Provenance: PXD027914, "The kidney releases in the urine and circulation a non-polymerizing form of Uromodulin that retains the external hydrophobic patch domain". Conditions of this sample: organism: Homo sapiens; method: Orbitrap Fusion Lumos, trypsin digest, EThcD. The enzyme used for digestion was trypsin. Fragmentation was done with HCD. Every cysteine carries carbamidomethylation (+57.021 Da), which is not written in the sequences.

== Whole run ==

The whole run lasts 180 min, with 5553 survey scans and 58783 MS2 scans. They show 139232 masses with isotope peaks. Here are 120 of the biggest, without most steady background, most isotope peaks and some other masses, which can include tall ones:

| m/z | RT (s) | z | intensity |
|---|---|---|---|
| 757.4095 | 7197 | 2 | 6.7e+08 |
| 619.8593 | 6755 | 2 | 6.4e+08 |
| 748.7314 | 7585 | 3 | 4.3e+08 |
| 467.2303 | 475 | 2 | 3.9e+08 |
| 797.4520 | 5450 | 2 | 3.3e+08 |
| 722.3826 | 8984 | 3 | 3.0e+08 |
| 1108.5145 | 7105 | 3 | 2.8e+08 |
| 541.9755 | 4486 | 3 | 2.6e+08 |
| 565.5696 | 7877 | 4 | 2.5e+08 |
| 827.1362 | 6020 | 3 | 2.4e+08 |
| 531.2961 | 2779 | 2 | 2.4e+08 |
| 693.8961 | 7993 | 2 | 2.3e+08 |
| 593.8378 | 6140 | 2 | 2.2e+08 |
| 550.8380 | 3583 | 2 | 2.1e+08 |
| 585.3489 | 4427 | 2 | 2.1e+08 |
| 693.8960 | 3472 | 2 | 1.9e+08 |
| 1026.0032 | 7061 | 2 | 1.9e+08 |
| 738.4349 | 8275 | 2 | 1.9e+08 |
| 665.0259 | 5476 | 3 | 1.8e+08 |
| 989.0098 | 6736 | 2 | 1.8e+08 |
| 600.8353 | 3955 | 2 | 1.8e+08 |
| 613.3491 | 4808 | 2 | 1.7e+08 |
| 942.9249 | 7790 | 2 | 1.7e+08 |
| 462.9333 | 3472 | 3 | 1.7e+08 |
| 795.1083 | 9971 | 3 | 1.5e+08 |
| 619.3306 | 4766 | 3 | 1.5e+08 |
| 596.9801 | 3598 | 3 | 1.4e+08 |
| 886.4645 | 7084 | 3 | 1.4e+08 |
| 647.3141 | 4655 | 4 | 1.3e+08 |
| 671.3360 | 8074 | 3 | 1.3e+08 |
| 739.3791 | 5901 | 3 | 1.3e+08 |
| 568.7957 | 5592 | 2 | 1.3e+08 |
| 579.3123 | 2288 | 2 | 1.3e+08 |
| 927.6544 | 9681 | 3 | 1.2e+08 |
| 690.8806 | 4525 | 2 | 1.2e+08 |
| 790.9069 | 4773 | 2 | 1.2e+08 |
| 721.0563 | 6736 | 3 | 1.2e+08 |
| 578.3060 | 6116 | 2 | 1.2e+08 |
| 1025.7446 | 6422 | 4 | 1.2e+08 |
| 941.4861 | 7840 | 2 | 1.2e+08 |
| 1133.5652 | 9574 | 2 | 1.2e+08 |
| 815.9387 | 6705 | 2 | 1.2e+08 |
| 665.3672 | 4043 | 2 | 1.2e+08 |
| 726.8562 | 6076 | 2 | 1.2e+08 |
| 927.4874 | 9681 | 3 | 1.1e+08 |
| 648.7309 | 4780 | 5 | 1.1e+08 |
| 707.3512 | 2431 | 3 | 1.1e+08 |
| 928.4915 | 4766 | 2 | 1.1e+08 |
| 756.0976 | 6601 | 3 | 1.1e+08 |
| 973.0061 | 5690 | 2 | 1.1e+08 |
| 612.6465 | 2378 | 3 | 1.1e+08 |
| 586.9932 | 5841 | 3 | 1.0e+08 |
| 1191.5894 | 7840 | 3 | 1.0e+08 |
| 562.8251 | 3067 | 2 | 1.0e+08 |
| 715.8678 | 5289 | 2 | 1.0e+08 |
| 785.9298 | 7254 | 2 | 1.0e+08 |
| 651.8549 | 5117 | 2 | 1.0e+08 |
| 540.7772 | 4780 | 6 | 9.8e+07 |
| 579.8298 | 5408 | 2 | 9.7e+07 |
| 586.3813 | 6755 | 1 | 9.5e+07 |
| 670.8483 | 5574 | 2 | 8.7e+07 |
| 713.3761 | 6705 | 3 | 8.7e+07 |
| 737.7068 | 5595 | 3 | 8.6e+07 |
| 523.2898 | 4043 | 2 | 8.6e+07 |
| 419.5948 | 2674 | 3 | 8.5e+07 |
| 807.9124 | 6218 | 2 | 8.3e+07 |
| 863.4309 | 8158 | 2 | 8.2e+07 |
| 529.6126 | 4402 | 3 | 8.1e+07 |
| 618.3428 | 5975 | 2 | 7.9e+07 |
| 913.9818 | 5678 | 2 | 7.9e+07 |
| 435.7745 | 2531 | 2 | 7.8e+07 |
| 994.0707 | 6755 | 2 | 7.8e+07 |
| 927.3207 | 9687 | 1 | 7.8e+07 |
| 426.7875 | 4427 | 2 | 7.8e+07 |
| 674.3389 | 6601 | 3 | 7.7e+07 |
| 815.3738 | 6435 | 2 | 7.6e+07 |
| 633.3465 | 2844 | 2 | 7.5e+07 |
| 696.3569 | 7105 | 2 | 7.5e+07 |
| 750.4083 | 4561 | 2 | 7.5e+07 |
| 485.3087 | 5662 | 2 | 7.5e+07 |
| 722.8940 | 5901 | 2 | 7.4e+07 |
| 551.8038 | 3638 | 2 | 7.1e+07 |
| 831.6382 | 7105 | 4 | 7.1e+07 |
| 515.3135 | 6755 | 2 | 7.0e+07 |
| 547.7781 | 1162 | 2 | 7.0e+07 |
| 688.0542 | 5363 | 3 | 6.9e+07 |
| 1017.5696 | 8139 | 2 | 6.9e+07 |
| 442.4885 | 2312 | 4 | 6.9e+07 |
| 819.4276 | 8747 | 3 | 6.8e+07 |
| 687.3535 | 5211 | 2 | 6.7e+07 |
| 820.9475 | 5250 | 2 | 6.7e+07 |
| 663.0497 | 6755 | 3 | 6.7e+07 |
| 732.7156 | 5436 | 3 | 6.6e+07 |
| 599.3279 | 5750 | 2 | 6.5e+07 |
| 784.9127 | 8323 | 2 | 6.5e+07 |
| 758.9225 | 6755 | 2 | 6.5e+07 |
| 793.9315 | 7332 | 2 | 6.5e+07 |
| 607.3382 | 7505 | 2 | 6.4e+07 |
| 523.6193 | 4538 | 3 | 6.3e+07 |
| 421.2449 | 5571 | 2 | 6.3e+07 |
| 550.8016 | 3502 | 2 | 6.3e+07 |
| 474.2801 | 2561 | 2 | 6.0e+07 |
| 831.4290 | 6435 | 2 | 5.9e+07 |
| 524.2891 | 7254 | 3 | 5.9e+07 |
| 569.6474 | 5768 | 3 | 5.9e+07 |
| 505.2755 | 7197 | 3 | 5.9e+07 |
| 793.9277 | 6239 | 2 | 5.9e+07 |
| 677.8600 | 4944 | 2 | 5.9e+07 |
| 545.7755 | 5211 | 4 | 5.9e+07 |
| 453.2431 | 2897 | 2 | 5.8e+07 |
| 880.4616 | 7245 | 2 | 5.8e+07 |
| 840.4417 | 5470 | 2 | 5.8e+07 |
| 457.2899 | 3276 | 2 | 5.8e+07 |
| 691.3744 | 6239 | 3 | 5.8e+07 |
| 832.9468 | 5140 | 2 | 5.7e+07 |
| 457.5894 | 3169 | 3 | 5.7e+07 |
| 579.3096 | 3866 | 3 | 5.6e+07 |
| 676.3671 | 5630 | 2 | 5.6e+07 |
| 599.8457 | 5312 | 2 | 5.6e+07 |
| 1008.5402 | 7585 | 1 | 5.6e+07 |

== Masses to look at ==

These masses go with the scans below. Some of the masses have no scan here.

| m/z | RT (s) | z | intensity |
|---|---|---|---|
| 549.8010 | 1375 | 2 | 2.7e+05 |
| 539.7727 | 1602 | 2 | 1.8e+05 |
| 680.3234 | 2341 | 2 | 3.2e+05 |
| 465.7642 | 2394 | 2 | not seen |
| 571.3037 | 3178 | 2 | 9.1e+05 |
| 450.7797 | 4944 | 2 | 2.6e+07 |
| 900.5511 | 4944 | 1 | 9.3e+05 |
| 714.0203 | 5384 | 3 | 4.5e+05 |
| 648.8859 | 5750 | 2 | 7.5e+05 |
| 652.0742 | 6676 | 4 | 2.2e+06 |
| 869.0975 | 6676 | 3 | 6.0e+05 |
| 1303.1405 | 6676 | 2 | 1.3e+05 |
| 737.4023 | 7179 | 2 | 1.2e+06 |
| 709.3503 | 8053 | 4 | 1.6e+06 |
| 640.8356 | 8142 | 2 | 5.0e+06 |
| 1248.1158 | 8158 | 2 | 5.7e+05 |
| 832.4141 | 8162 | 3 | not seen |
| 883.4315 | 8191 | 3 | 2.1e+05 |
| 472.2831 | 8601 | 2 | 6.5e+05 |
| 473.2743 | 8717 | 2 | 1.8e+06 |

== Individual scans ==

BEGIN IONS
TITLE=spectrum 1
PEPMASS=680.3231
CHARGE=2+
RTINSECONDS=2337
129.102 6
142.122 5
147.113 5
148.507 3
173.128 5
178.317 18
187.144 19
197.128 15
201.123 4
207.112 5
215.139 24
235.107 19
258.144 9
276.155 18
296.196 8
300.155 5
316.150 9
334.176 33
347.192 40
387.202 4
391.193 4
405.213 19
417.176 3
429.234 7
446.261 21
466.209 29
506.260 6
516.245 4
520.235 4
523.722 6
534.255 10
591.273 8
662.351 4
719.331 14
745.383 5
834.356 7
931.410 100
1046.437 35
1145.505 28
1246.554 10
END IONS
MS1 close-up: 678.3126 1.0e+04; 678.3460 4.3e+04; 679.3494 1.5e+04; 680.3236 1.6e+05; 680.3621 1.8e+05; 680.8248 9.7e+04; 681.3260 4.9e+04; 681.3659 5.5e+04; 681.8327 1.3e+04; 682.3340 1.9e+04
Best candidate: ITVDPDQAESER [confident]
Peak annotations: int TV-28 = 173.13; a2 = 187.14; b2-18 = 197.13; int TV = 201.12; b2 = 215.14; b3-18 = 296.20; int TVD = 316.15; y3 = 391.19; b4 = 429.23; y8^2 = 466.21; y4 = 520.24; y9^2 = 523.72; y5 = 591.27; y6 = 719.33; y7 = 834.36; y8 = 931.41; y9 = 1046.44; y10 = 1145.51; y11 = 1246.55

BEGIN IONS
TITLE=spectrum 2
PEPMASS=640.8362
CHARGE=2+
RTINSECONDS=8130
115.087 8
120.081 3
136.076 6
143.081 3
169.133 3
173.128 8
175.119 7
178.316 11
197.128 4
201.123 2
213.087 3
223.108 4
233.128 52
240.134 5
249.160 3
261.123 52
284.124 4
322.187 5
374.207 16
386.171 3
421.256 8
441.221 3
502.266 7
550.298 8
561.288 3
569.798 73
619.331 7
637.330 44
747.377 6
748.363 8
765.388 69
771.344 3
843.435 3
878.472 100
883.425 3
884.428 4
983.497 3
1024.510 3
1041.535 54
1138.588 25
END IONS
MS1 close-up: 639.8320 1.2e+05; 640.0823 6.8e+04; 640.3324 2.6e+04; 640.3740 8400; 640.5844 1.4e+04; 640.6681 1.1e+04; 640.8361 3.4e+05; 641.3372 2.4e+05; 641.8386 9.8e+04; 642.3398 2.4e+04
Best candidate: (carb)-VPYLQSEVFR [likely]
Peak annotations: a1 = 115.09; immonium F = 120.08; immonium Y = 136.08; b1 = 143.08; y1 = 175.12; int PY-28 = 233.13; b2 = 240.13; int PY = 261.12; y2 = 322.19; int PYL = 374.21; y3 = 421.26; int PYLQ = 502.27; y4 = 550.30; y9-17^2 = 561.29; y9^2 = 569.80; y5 = 637.33; y6-18 = 747.38; y6-17 = 748.36; y6 = 765.39; y7 = 878.47; y8-17 = 1024.51; y8 = 1041.54; y9 = 1138.59

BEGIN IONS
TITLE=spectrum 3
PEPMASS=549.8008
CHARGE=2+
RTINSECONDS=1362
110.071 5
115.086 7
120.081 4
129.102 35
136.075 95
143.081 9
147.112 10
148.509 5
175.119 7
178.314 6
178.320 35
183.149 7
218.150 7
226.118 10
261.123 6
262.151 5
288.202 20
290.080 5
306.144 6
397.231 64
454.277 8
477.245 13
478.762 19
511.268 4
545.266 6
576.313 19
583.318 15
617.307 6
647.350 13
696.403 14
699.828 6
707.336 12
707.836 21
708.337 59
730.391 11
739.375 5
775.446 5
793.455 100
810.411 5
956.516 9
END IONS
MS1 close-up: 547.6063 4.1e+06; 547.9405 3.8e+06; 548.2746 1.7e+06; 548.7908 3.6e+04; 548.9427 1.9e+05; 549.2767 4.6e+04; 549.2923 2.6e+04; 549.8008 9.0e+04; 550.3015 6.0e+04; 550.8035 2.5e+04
Best candidate: AAYPLEHVAK [confident]
Peak annotations: immonium H = 110.07; a2 = 115.09; y1-18 = 129.10; immonium Y = 136.08; b2 = 143.08; y1 = 147.11; y2 = 218.15; int YP = 261.12; b3 = 306.14; y7^2 = 397.23; y4 = 454.28; int PLEH = 477.25; y8^2 = 478.76; int PLEHV = 576.31; y5 = 583.32; int PLEHVA = 647.35; y6 = 696.40; y7-18 = 775.45; y7 = 793.46; y8 = 956.52

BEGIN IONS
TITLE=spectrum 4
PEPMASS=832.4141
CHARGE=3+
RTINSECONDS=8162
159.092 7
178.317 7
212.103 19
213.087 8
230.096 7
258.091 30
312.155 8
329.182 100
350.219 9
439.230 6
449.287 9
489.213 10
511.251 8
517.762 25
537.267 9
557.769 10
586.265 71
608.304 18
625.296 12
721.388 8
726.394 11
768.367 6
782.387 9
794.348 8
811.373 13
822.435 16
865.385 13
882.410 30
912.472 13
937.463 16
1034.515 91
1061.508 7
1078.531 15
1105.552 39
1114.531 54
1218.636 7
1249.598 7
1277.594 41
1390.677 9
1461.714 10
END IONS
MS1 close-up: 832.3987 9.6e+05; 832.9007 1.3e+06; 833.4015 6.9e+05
Best candidate: VLHVYNWSDYIAPDTIANFEK [confident]
Peak annotations: immonium W = 159.09; int PD = 213.09; b3 = 350.22; b4 = 449.29; y9^2 = 517.76; y4 = 537.27; b9^2 = 557.77; y5 = 608.30; y6 = 721.39; b6 = 726.39; y7 = 822.44; b7 = 912.47; y8 = 937.46; y9 = 1034.52; y10 = 1105.55; b9 = 1114.53; y11 = 1218.64; a10 = 1249.60; b10 = 1277.59; b11 = 1390.68; b12 = 1461.71
Likely also present: NPNLADWAPVPCPNV (2+, m/z 832.40): b2 = 212.10; y3 = 329.18; b4 = 439.23; y4 = 489.21; y5 = 586.27; b6 = 625.30; y7 = 782.39; b7 = 811.37; b8 = 882.41; b10 = 1078.53

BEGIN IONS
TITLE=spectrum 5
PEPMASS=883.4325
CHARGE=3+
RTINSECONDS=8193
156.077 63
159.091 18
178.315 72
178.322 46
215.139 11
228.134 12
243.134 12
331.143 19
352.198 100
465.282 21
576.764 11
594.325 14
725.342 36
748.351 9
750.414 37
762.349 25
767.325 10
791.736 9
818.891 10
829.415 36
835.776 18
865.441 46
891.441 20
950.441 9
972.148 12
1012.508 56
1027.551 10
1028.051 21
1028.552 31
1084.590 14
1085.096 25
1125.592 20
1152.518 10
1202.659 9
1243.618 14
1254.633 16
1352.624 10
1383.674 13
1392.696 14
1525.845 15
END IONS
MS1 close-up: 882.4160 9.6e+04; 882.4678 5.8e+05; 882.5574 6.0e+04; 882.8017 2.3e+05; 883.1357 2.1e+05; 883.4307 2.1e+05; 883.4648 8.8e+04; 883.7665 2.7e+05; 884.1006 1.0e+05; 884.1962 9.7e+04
Best candidate: (carb)-AIQCHNKQELEELFDGVELPVH [likely]
Peak annotations: y1 = 156.08; int EL-28 = 215.14; b2 = 228.13; int EL = 243.13; y3 = 352.20; y4 = 465.28; b9^2 = 576.76; y5 = 594.33; y7 = 750.41; b12^2 = 762.35; b6 = 767.33; b13^2 = 818.89; y8 = 865.44; y9 = 1012.51; y10 = 1125.59; b9 = 1152.52; y11 = 1254.63; y12 = 1383.67

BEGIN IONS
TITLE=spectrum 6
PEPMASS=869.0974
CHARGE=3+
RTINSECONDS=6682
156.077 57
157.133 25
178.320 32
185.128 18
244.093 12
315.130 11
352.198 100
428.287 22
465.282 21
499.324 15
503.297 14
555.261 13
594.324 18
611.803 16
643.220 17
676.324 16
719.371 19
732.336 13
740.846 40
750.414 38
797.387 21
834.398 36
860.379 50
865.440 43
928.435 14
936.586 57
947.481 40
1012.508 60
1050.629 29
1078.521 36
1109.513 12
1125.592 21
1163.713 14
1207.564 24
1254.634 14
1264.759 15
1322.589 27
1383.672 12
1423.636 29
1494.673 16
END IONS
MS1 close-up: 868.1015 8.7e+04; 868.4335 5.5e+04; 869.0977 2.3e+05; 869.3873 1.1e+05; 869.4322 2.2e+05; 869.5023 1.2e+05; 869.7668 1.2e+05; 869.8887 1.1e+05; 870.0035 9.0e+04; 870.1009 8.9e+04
Best candidate: AIQCHNKQELEELFDGVELPVH [confident]
Peak annotations: y1 = 156.08; a2 = 157.13; b2 = 185.13; y3 = 352.20; y4 = 465.28; b9^2 = 555.26; y5 = 594.32; b10^2 = 611.80; b11^2 = 676.32; b12-17^2 = 732.34; b12^2 = 740.85; y7 = 750.41; b13^2 = 797.39; b7-18 = 834.40; y8 = 865.44; b15^2 = 928.44; y9 = 1012.51; b9 = 1109.51; y10 = 1125.59; y11 = 1254.63; y12 = 1383.67
Likely also present: LAASMTLNPQLVAPIAK (2+, m/z 869.50): y4 = 428.29; y5 = 499.32; y9 = 936.59; y10 = 1050.63; y11 = 1163.71; y12 = 1264.76

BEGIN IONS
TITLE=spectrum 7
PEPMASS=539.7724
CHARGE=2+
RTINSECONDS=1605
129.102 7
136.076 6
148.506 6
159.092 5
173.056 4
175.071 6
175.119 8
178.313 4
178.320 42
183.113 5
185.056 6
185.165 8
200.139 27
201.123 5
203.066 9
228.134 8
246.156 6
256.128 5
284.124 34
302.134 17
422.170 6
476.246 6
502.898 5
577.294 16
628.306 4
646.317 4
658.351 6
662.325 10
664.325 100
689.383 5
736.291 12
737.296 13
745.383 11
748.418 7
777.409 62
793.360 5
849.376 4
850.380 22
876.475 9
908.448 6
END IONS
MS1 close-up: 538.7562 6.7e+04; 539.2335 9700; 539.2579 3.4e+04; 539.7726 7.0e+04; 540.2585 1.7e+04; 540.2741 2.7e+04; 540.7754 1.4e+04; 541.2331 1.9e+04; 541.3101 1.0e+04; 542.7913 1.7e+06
Best candidate: DSVISTTEAR [confident]
Peak annotations: a2 = 175.07; y1 = 175.12; int IS-18 = 183.11; b2-18 = 185.06; int IS = 201.12; b2 = 203.07; y2 = 246.16; b3-18 = 284.12; b3 = 302.13; y4 = 476.25; y5 = 577.29; y6-18 = 646.32; y6 = 664.33; y7 = 777.41; y8 = 876.48

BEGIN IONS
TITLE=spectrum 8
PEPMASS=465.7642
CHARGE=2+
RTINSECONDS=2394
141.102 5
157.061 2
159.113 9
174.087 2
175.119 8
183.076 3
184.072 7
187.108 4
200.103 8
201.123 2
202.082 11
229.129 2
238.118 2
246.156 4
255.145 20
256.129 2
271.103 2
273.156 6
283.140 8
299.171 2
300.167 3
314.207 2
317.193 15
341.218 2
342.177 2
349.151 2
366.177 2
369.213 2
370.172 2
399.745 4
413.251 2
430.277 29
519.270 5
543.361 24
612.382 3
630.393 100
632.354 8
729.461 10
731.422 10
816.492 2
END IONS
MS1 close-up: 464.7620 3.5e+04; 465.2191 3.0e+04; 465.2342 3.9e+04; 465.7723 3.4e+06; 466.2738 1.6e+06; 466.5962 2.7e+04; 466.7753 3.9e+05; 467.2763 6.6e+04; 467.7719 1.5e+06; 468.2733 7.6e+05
Best candidate: AQVLALCR [probable]
Peak annotations: y1 = 175.12; b2-17 = 183.08; b2 = 200.10; b3 = 299.17; y4 = 519.27; y5 = 632.35; y6 = 731.42
Likely also present: GGSVSLLAAR (2+, m/z 465.77): b3 = 202.08; y2 = 246.16; y3 = 317.19; y4 = 430.28; y5 = 543.36; y6 = 630.39; y7 = 729.46; y8 = 816.49

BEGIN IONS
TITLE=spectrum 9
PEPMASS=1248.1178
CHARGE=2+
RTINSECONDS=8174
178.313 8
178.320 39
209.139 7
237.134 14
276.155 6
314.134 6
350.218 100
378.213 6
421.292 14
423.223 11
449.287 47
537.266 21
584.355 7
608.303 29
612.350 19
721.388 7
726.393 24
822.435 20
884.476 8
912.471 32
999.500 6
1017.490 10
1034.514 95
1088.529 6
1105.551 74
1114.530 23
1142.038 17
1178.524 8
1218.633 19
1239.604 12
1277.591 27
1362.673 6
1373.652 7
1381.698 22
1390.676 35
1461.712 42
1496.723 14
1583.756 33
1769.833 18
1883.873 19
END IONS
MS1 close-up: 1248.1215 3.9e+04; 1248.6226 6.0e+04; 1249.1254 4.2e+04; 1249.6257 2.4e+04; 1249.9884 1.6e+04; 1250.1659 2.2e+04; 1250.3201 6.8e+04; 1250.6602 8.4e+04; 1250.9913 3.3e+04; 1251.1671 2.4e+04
Same neutral mass as scan 4, in a different charge state and at about the same time. Shared peaks include that scan's b12, y4, y5, y6, y7, y9, y10 and y11.
Best candidate: VLHVYNWSDYIAPDTIANFEK [confident]
Peak annotations: int HV-28 = 209.14; int HV = 237.13; y2 = 276.16; int PDT = 314.13; b3 = 350.22; a4 = 421.29; y3 = 423.22; b4 = 449.29; y4 = 537.27; a5 = 584.36; y5 = 608.30; b5 = 612.35; y6 = 721.39; b6 = 726.39; y7 = 822.44; a7 = 884.48; b7 = 912.47; b8 = 999.50; y9-17 = 1017.49; y9 = 1034.51; y10-17 = 1088.53; y10 = 1105.55; b9 = 1114.53; y19^2 = 1142.04; y11 = 1218.63; precursor-17^2 = 1239.60; b10 = 1277.59; a11 = 1362.67; b11-17 = 1373.65; y12 = 1381.70; b11 = 1390.68; b12 = 1461.71; y13 = 1496.72; y14 = 1583.76; y15 = 1769.83; y16 = 1883.87

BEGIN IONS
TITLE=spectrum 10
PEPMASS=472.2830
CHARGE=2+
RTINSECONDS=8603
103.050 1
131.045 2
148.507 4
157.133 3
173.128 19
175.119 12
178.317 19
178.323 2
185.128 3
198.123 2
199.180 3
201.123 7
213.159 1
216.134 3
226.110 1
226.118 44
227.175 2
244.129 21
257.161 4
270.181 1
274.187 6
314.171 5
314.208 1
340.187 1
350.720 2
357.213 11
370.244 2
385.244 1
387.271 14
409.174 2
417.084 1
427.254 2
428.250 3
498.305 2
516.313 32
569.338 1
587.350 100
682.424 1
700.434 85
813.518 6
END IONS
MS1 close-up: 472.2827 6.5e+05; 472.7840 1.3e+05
Best candidate: (carb)-SILAELVR [probable]
Peak annotations: a1 = 103.05; b1 = 131.05; int LA-28 = 157.13; y1 = 175.12; int LA = 185.13; int IL-28 = 199.18; int LV = 213.16; a2 = 216.13; b2-18 = 226.12; int IL = 227.18; b2 = 244.13; y2-17 = 257.16; y2 = 274.19; int LAE = 314.17; y6^2 = 350.72; b3 = 357.21; y3-17 = 370.24; y3 = 387.27; int ILAE = 427.25; b4 = 428.25; y4-18 = 498.31; y4 = 516.31; y5-18 = 569.34; y5 = 587.35; y6-18 = 682.42; y6 = 700.43; y7 = 813.52

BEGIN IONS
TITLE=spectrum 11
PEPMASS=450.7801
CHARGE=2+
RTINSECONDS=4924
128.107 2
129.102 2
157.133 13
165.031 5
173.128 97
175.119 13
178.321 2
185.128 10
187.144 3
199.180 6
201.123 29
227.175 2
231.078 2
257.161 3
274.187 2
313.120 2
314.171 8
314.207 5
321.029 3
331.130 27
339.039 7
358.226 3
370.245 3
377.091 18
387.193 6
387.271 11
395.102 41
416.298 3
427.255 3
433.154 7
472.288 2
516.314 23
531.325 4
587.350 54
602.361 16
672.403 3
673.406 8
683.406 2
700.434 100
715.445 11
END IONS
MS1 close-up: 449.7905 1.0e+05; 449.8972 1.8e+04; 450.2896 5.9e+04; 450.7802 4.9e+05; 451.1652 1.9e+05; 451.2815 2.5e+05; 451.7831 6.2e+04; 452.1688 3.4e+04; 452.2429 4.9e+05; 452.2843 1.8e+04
Compared with scan 10, the neutral mass is about 43.01 Da lighter. The peaks in common include that scan's y1, y2, y3, y4, y5 and y6. Moved by the same mass: scan 10's b2 to 201.12, b3 to 314.21.
Best candidate: SILAELVR [confident]
Peak annotations: int LA-28 = 157.13; a2 = 173.13; y1 = 175.12; int LA = 185.13; int IL-28 = 199.18; b2 = 201.12; int IL = 227.18; y2-17 = 257.16; y2 = 274.19; int LAE = 314.17; b3 = 314.21; y3-17 = 370.25; y3 = 387.27; int ILAE = 427.26; y4 = 516.31; y5 = 587.35; y6-17 = 683.41; y6 = 700.43

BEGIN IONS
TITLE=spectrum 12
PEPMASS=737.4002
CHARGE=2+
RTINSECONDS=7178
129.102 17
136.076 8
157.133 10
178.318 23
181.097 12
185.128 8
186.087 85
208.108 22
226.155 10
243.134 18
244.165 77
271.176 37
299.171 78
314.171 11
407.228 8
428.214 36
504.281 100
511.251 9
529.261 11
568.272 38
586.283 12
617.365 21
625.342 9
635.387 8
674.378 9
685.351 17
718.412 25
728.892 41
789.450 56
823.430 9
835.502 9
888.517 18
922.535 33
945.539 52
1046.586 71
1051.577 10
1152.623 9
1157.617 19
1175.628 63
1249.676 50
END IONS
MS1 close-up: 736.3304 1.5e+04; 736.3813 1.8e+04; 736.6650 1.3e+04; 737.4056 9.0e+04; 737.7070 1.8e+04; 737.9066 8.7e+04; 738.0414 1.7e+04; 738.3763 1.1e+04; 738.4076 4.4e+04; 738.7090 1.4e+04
Best candidate: (carb)-AAIETGVATLPYPK [probable]
Peak annotations: y1-18 = 129.10; immonium Y = 136.08; int AI-28 = 157.13; int AI = 185.13; b2 = 186.09; y2-18 = 226.16; int IE = 243.13; y2 = 244.17; a3 = 271.18; b3 = 299.17; int AIE = 314.17; y3 = 407.23; b4 = 428.21; y4 = 504.28; b5-18 = 511.25; b5 = 529.26; b6-18 = 568.27; b6 = 586.28; y5 = 617.37; b7 = 685.35; y6 = 718.41; precursor-17^2 = 728.89; y7 = 789.45; y8 = 888.52; y9 = 945.54; y10 = 1046.59; y11-18 = 1157.62; y11 = 1175.63

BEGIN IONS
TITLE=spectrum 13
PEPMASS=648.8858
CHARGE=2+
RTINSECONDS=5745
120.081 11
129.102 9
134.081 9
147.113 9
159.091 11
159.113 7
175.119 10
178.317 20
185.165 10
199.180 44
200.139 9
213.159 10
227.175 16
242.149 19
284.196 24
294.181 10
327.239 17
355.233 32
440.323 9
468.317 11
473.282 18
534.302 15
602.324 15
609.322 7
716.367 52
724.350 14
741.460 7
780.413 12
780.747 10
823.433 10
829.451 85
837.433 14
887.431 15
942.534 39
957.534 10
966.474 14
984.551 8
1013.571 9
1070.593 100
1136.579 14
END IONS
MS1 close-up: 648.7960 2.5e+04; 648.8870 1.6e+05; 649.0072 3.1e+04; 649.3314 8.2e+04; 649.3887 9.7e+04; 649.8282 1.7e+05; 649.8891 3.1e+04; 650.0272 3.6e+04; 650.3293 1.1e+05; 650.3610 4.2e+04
Best candidate: LLGAILNEGGLAR [confident]
Peak annotations: y1 = 175.12; a2 = 199.18; b2 = 227.18; int LGA = 242.15; b3 = 284.20; a4 = 327.24; b4 = 355.23; a5 = 440.32; b5 = 468.32; y5 = 473.28; y6 = 602.32; y7 = 716.37; y8 = 829.45; y9 = 942.53; y10 = 1013.57; y11 = 1070.59

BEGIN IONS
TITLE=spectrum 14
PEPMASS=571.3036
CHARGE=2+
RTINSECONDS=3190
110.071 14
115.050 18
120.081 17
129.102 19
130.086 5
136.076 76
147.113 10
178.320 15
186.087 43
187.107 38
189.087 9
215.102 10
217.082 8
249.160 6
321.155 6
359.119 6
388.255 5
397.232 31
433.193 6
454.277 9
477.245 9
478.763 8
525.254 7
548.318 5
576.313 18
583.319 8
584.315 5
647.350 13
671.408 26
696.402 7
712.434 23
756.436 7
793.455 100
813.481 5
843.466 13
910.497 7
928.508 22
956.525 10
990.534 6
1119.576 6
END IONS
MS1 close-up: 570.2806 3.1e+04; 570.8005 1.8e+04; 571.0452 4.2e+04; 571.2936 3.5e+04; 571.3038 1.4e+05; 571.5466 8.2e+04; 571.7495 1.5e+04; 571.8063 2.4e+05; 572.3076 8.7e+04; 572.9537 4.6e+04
Compared with scan 3, the neutral mass is about 43.01 Da heavier. The peaks in common include that scan's y1, y4, y5, y6, y7, y7^2, y8 and y8^2. Shifted by that mass: that scan's b2 to 186.09.
Best candidate: (carb)-AAYPLEHVAK [likely]
Peak annotations: immonium H = 110.07; b1 = 115.05; y1-18 = 129.10; y1-17 = 130.09; immonium Y = 136.08; y1 = 147.11; b2 = 186.09; a3 = 321.16; y7^2 = 397.23; y4 = 454.28; int PLEH = 477.25; y8^2 = 478.76; int PLEHV = 576.31; y5 = 583.32; int PLEHVA = 647.35; y6 = 696.40; y7 = 793.46; y8 = 956.53

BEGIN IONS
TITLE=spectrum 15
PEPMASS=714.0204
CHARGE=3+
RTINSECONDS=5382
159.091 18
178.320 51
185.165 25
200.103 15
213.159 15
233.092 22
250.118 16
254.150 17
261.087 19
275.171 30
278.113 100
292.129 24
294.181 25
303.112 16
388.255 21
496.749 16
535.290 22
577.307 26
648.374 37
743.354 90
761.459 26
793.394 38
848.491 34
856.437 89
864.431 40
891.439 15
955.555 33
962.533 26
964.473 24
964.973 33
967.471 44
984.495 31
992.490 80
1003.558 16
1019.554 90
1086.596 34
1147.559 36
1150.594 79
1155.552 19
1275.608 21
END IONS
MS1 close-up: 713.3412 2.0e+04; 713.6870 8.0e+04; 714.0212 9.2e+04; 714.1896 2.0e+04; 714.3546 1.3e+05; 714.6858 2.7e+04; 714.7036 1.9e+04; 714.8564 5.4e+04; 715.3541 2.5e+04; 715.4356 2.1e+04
Best candidate: ASLQGHAQAQYQLGNMFFK at M+1 [probable]
Peak annotations: b3-18 = 254.15; y2 = 294.18; int GNM = 303.11; b10^2 = 496.75; y6 = 743.35; b8 = 793.39; y7 = 856.44; b9 = 864.43; y8-17 = 967.47; y8 = 984.50; b10 = 992.49; y9 = 1147.56; b11 = 1155.55; y10 = 1275.61

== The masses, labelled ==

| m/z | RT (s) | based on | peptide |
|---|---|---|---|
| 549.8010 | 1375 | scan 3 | AAYPLEHVAK |
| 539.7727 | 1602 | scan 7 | DSVISTTEAR |
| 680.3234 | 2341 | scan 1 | ITVDPDQAESER |
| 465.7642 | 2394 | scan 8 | AQVLALCR |
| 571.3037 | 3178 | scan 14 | (carb)-AAYPLEHVAK (uncertain) |
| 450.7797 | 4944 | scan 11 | SILAELVR |
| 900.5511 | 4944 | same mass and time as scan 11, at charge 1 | SILAELVR |
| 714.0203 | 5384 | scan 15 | ASLQGHAQAQYQLGNMFFK at M+1 |
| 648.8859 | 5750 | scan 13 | LLGAILNEGGLAR |
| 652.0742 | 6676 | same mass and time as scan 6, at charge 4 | AIQCHNKQELEELFDGVELPVH |
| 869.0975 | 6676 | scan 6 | AIQCHNKQELEELFDGVELPVH |
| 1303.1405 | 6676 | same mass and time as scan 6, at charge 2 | AIQCHNKQELEELFDGVELPVH |
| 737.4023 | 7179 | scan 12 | (carb)-AAIETGVATLPYPK |
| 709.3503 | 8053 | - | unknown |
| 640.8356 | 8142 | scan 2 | (carb)-VPYLQSEVFR (uncertain) |
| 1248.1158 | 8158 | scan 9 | VLHVYNWSDYIAPDTIANFEK |
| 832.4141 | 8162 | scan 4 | VLHVYNWSDYIAPDTIANFEK |
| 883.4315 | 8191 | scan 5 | (carb)-AIQCHNKQELEELFDGVELPVH (uncertain) |
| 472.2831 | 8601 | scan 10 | (carb)-SILAELVR |
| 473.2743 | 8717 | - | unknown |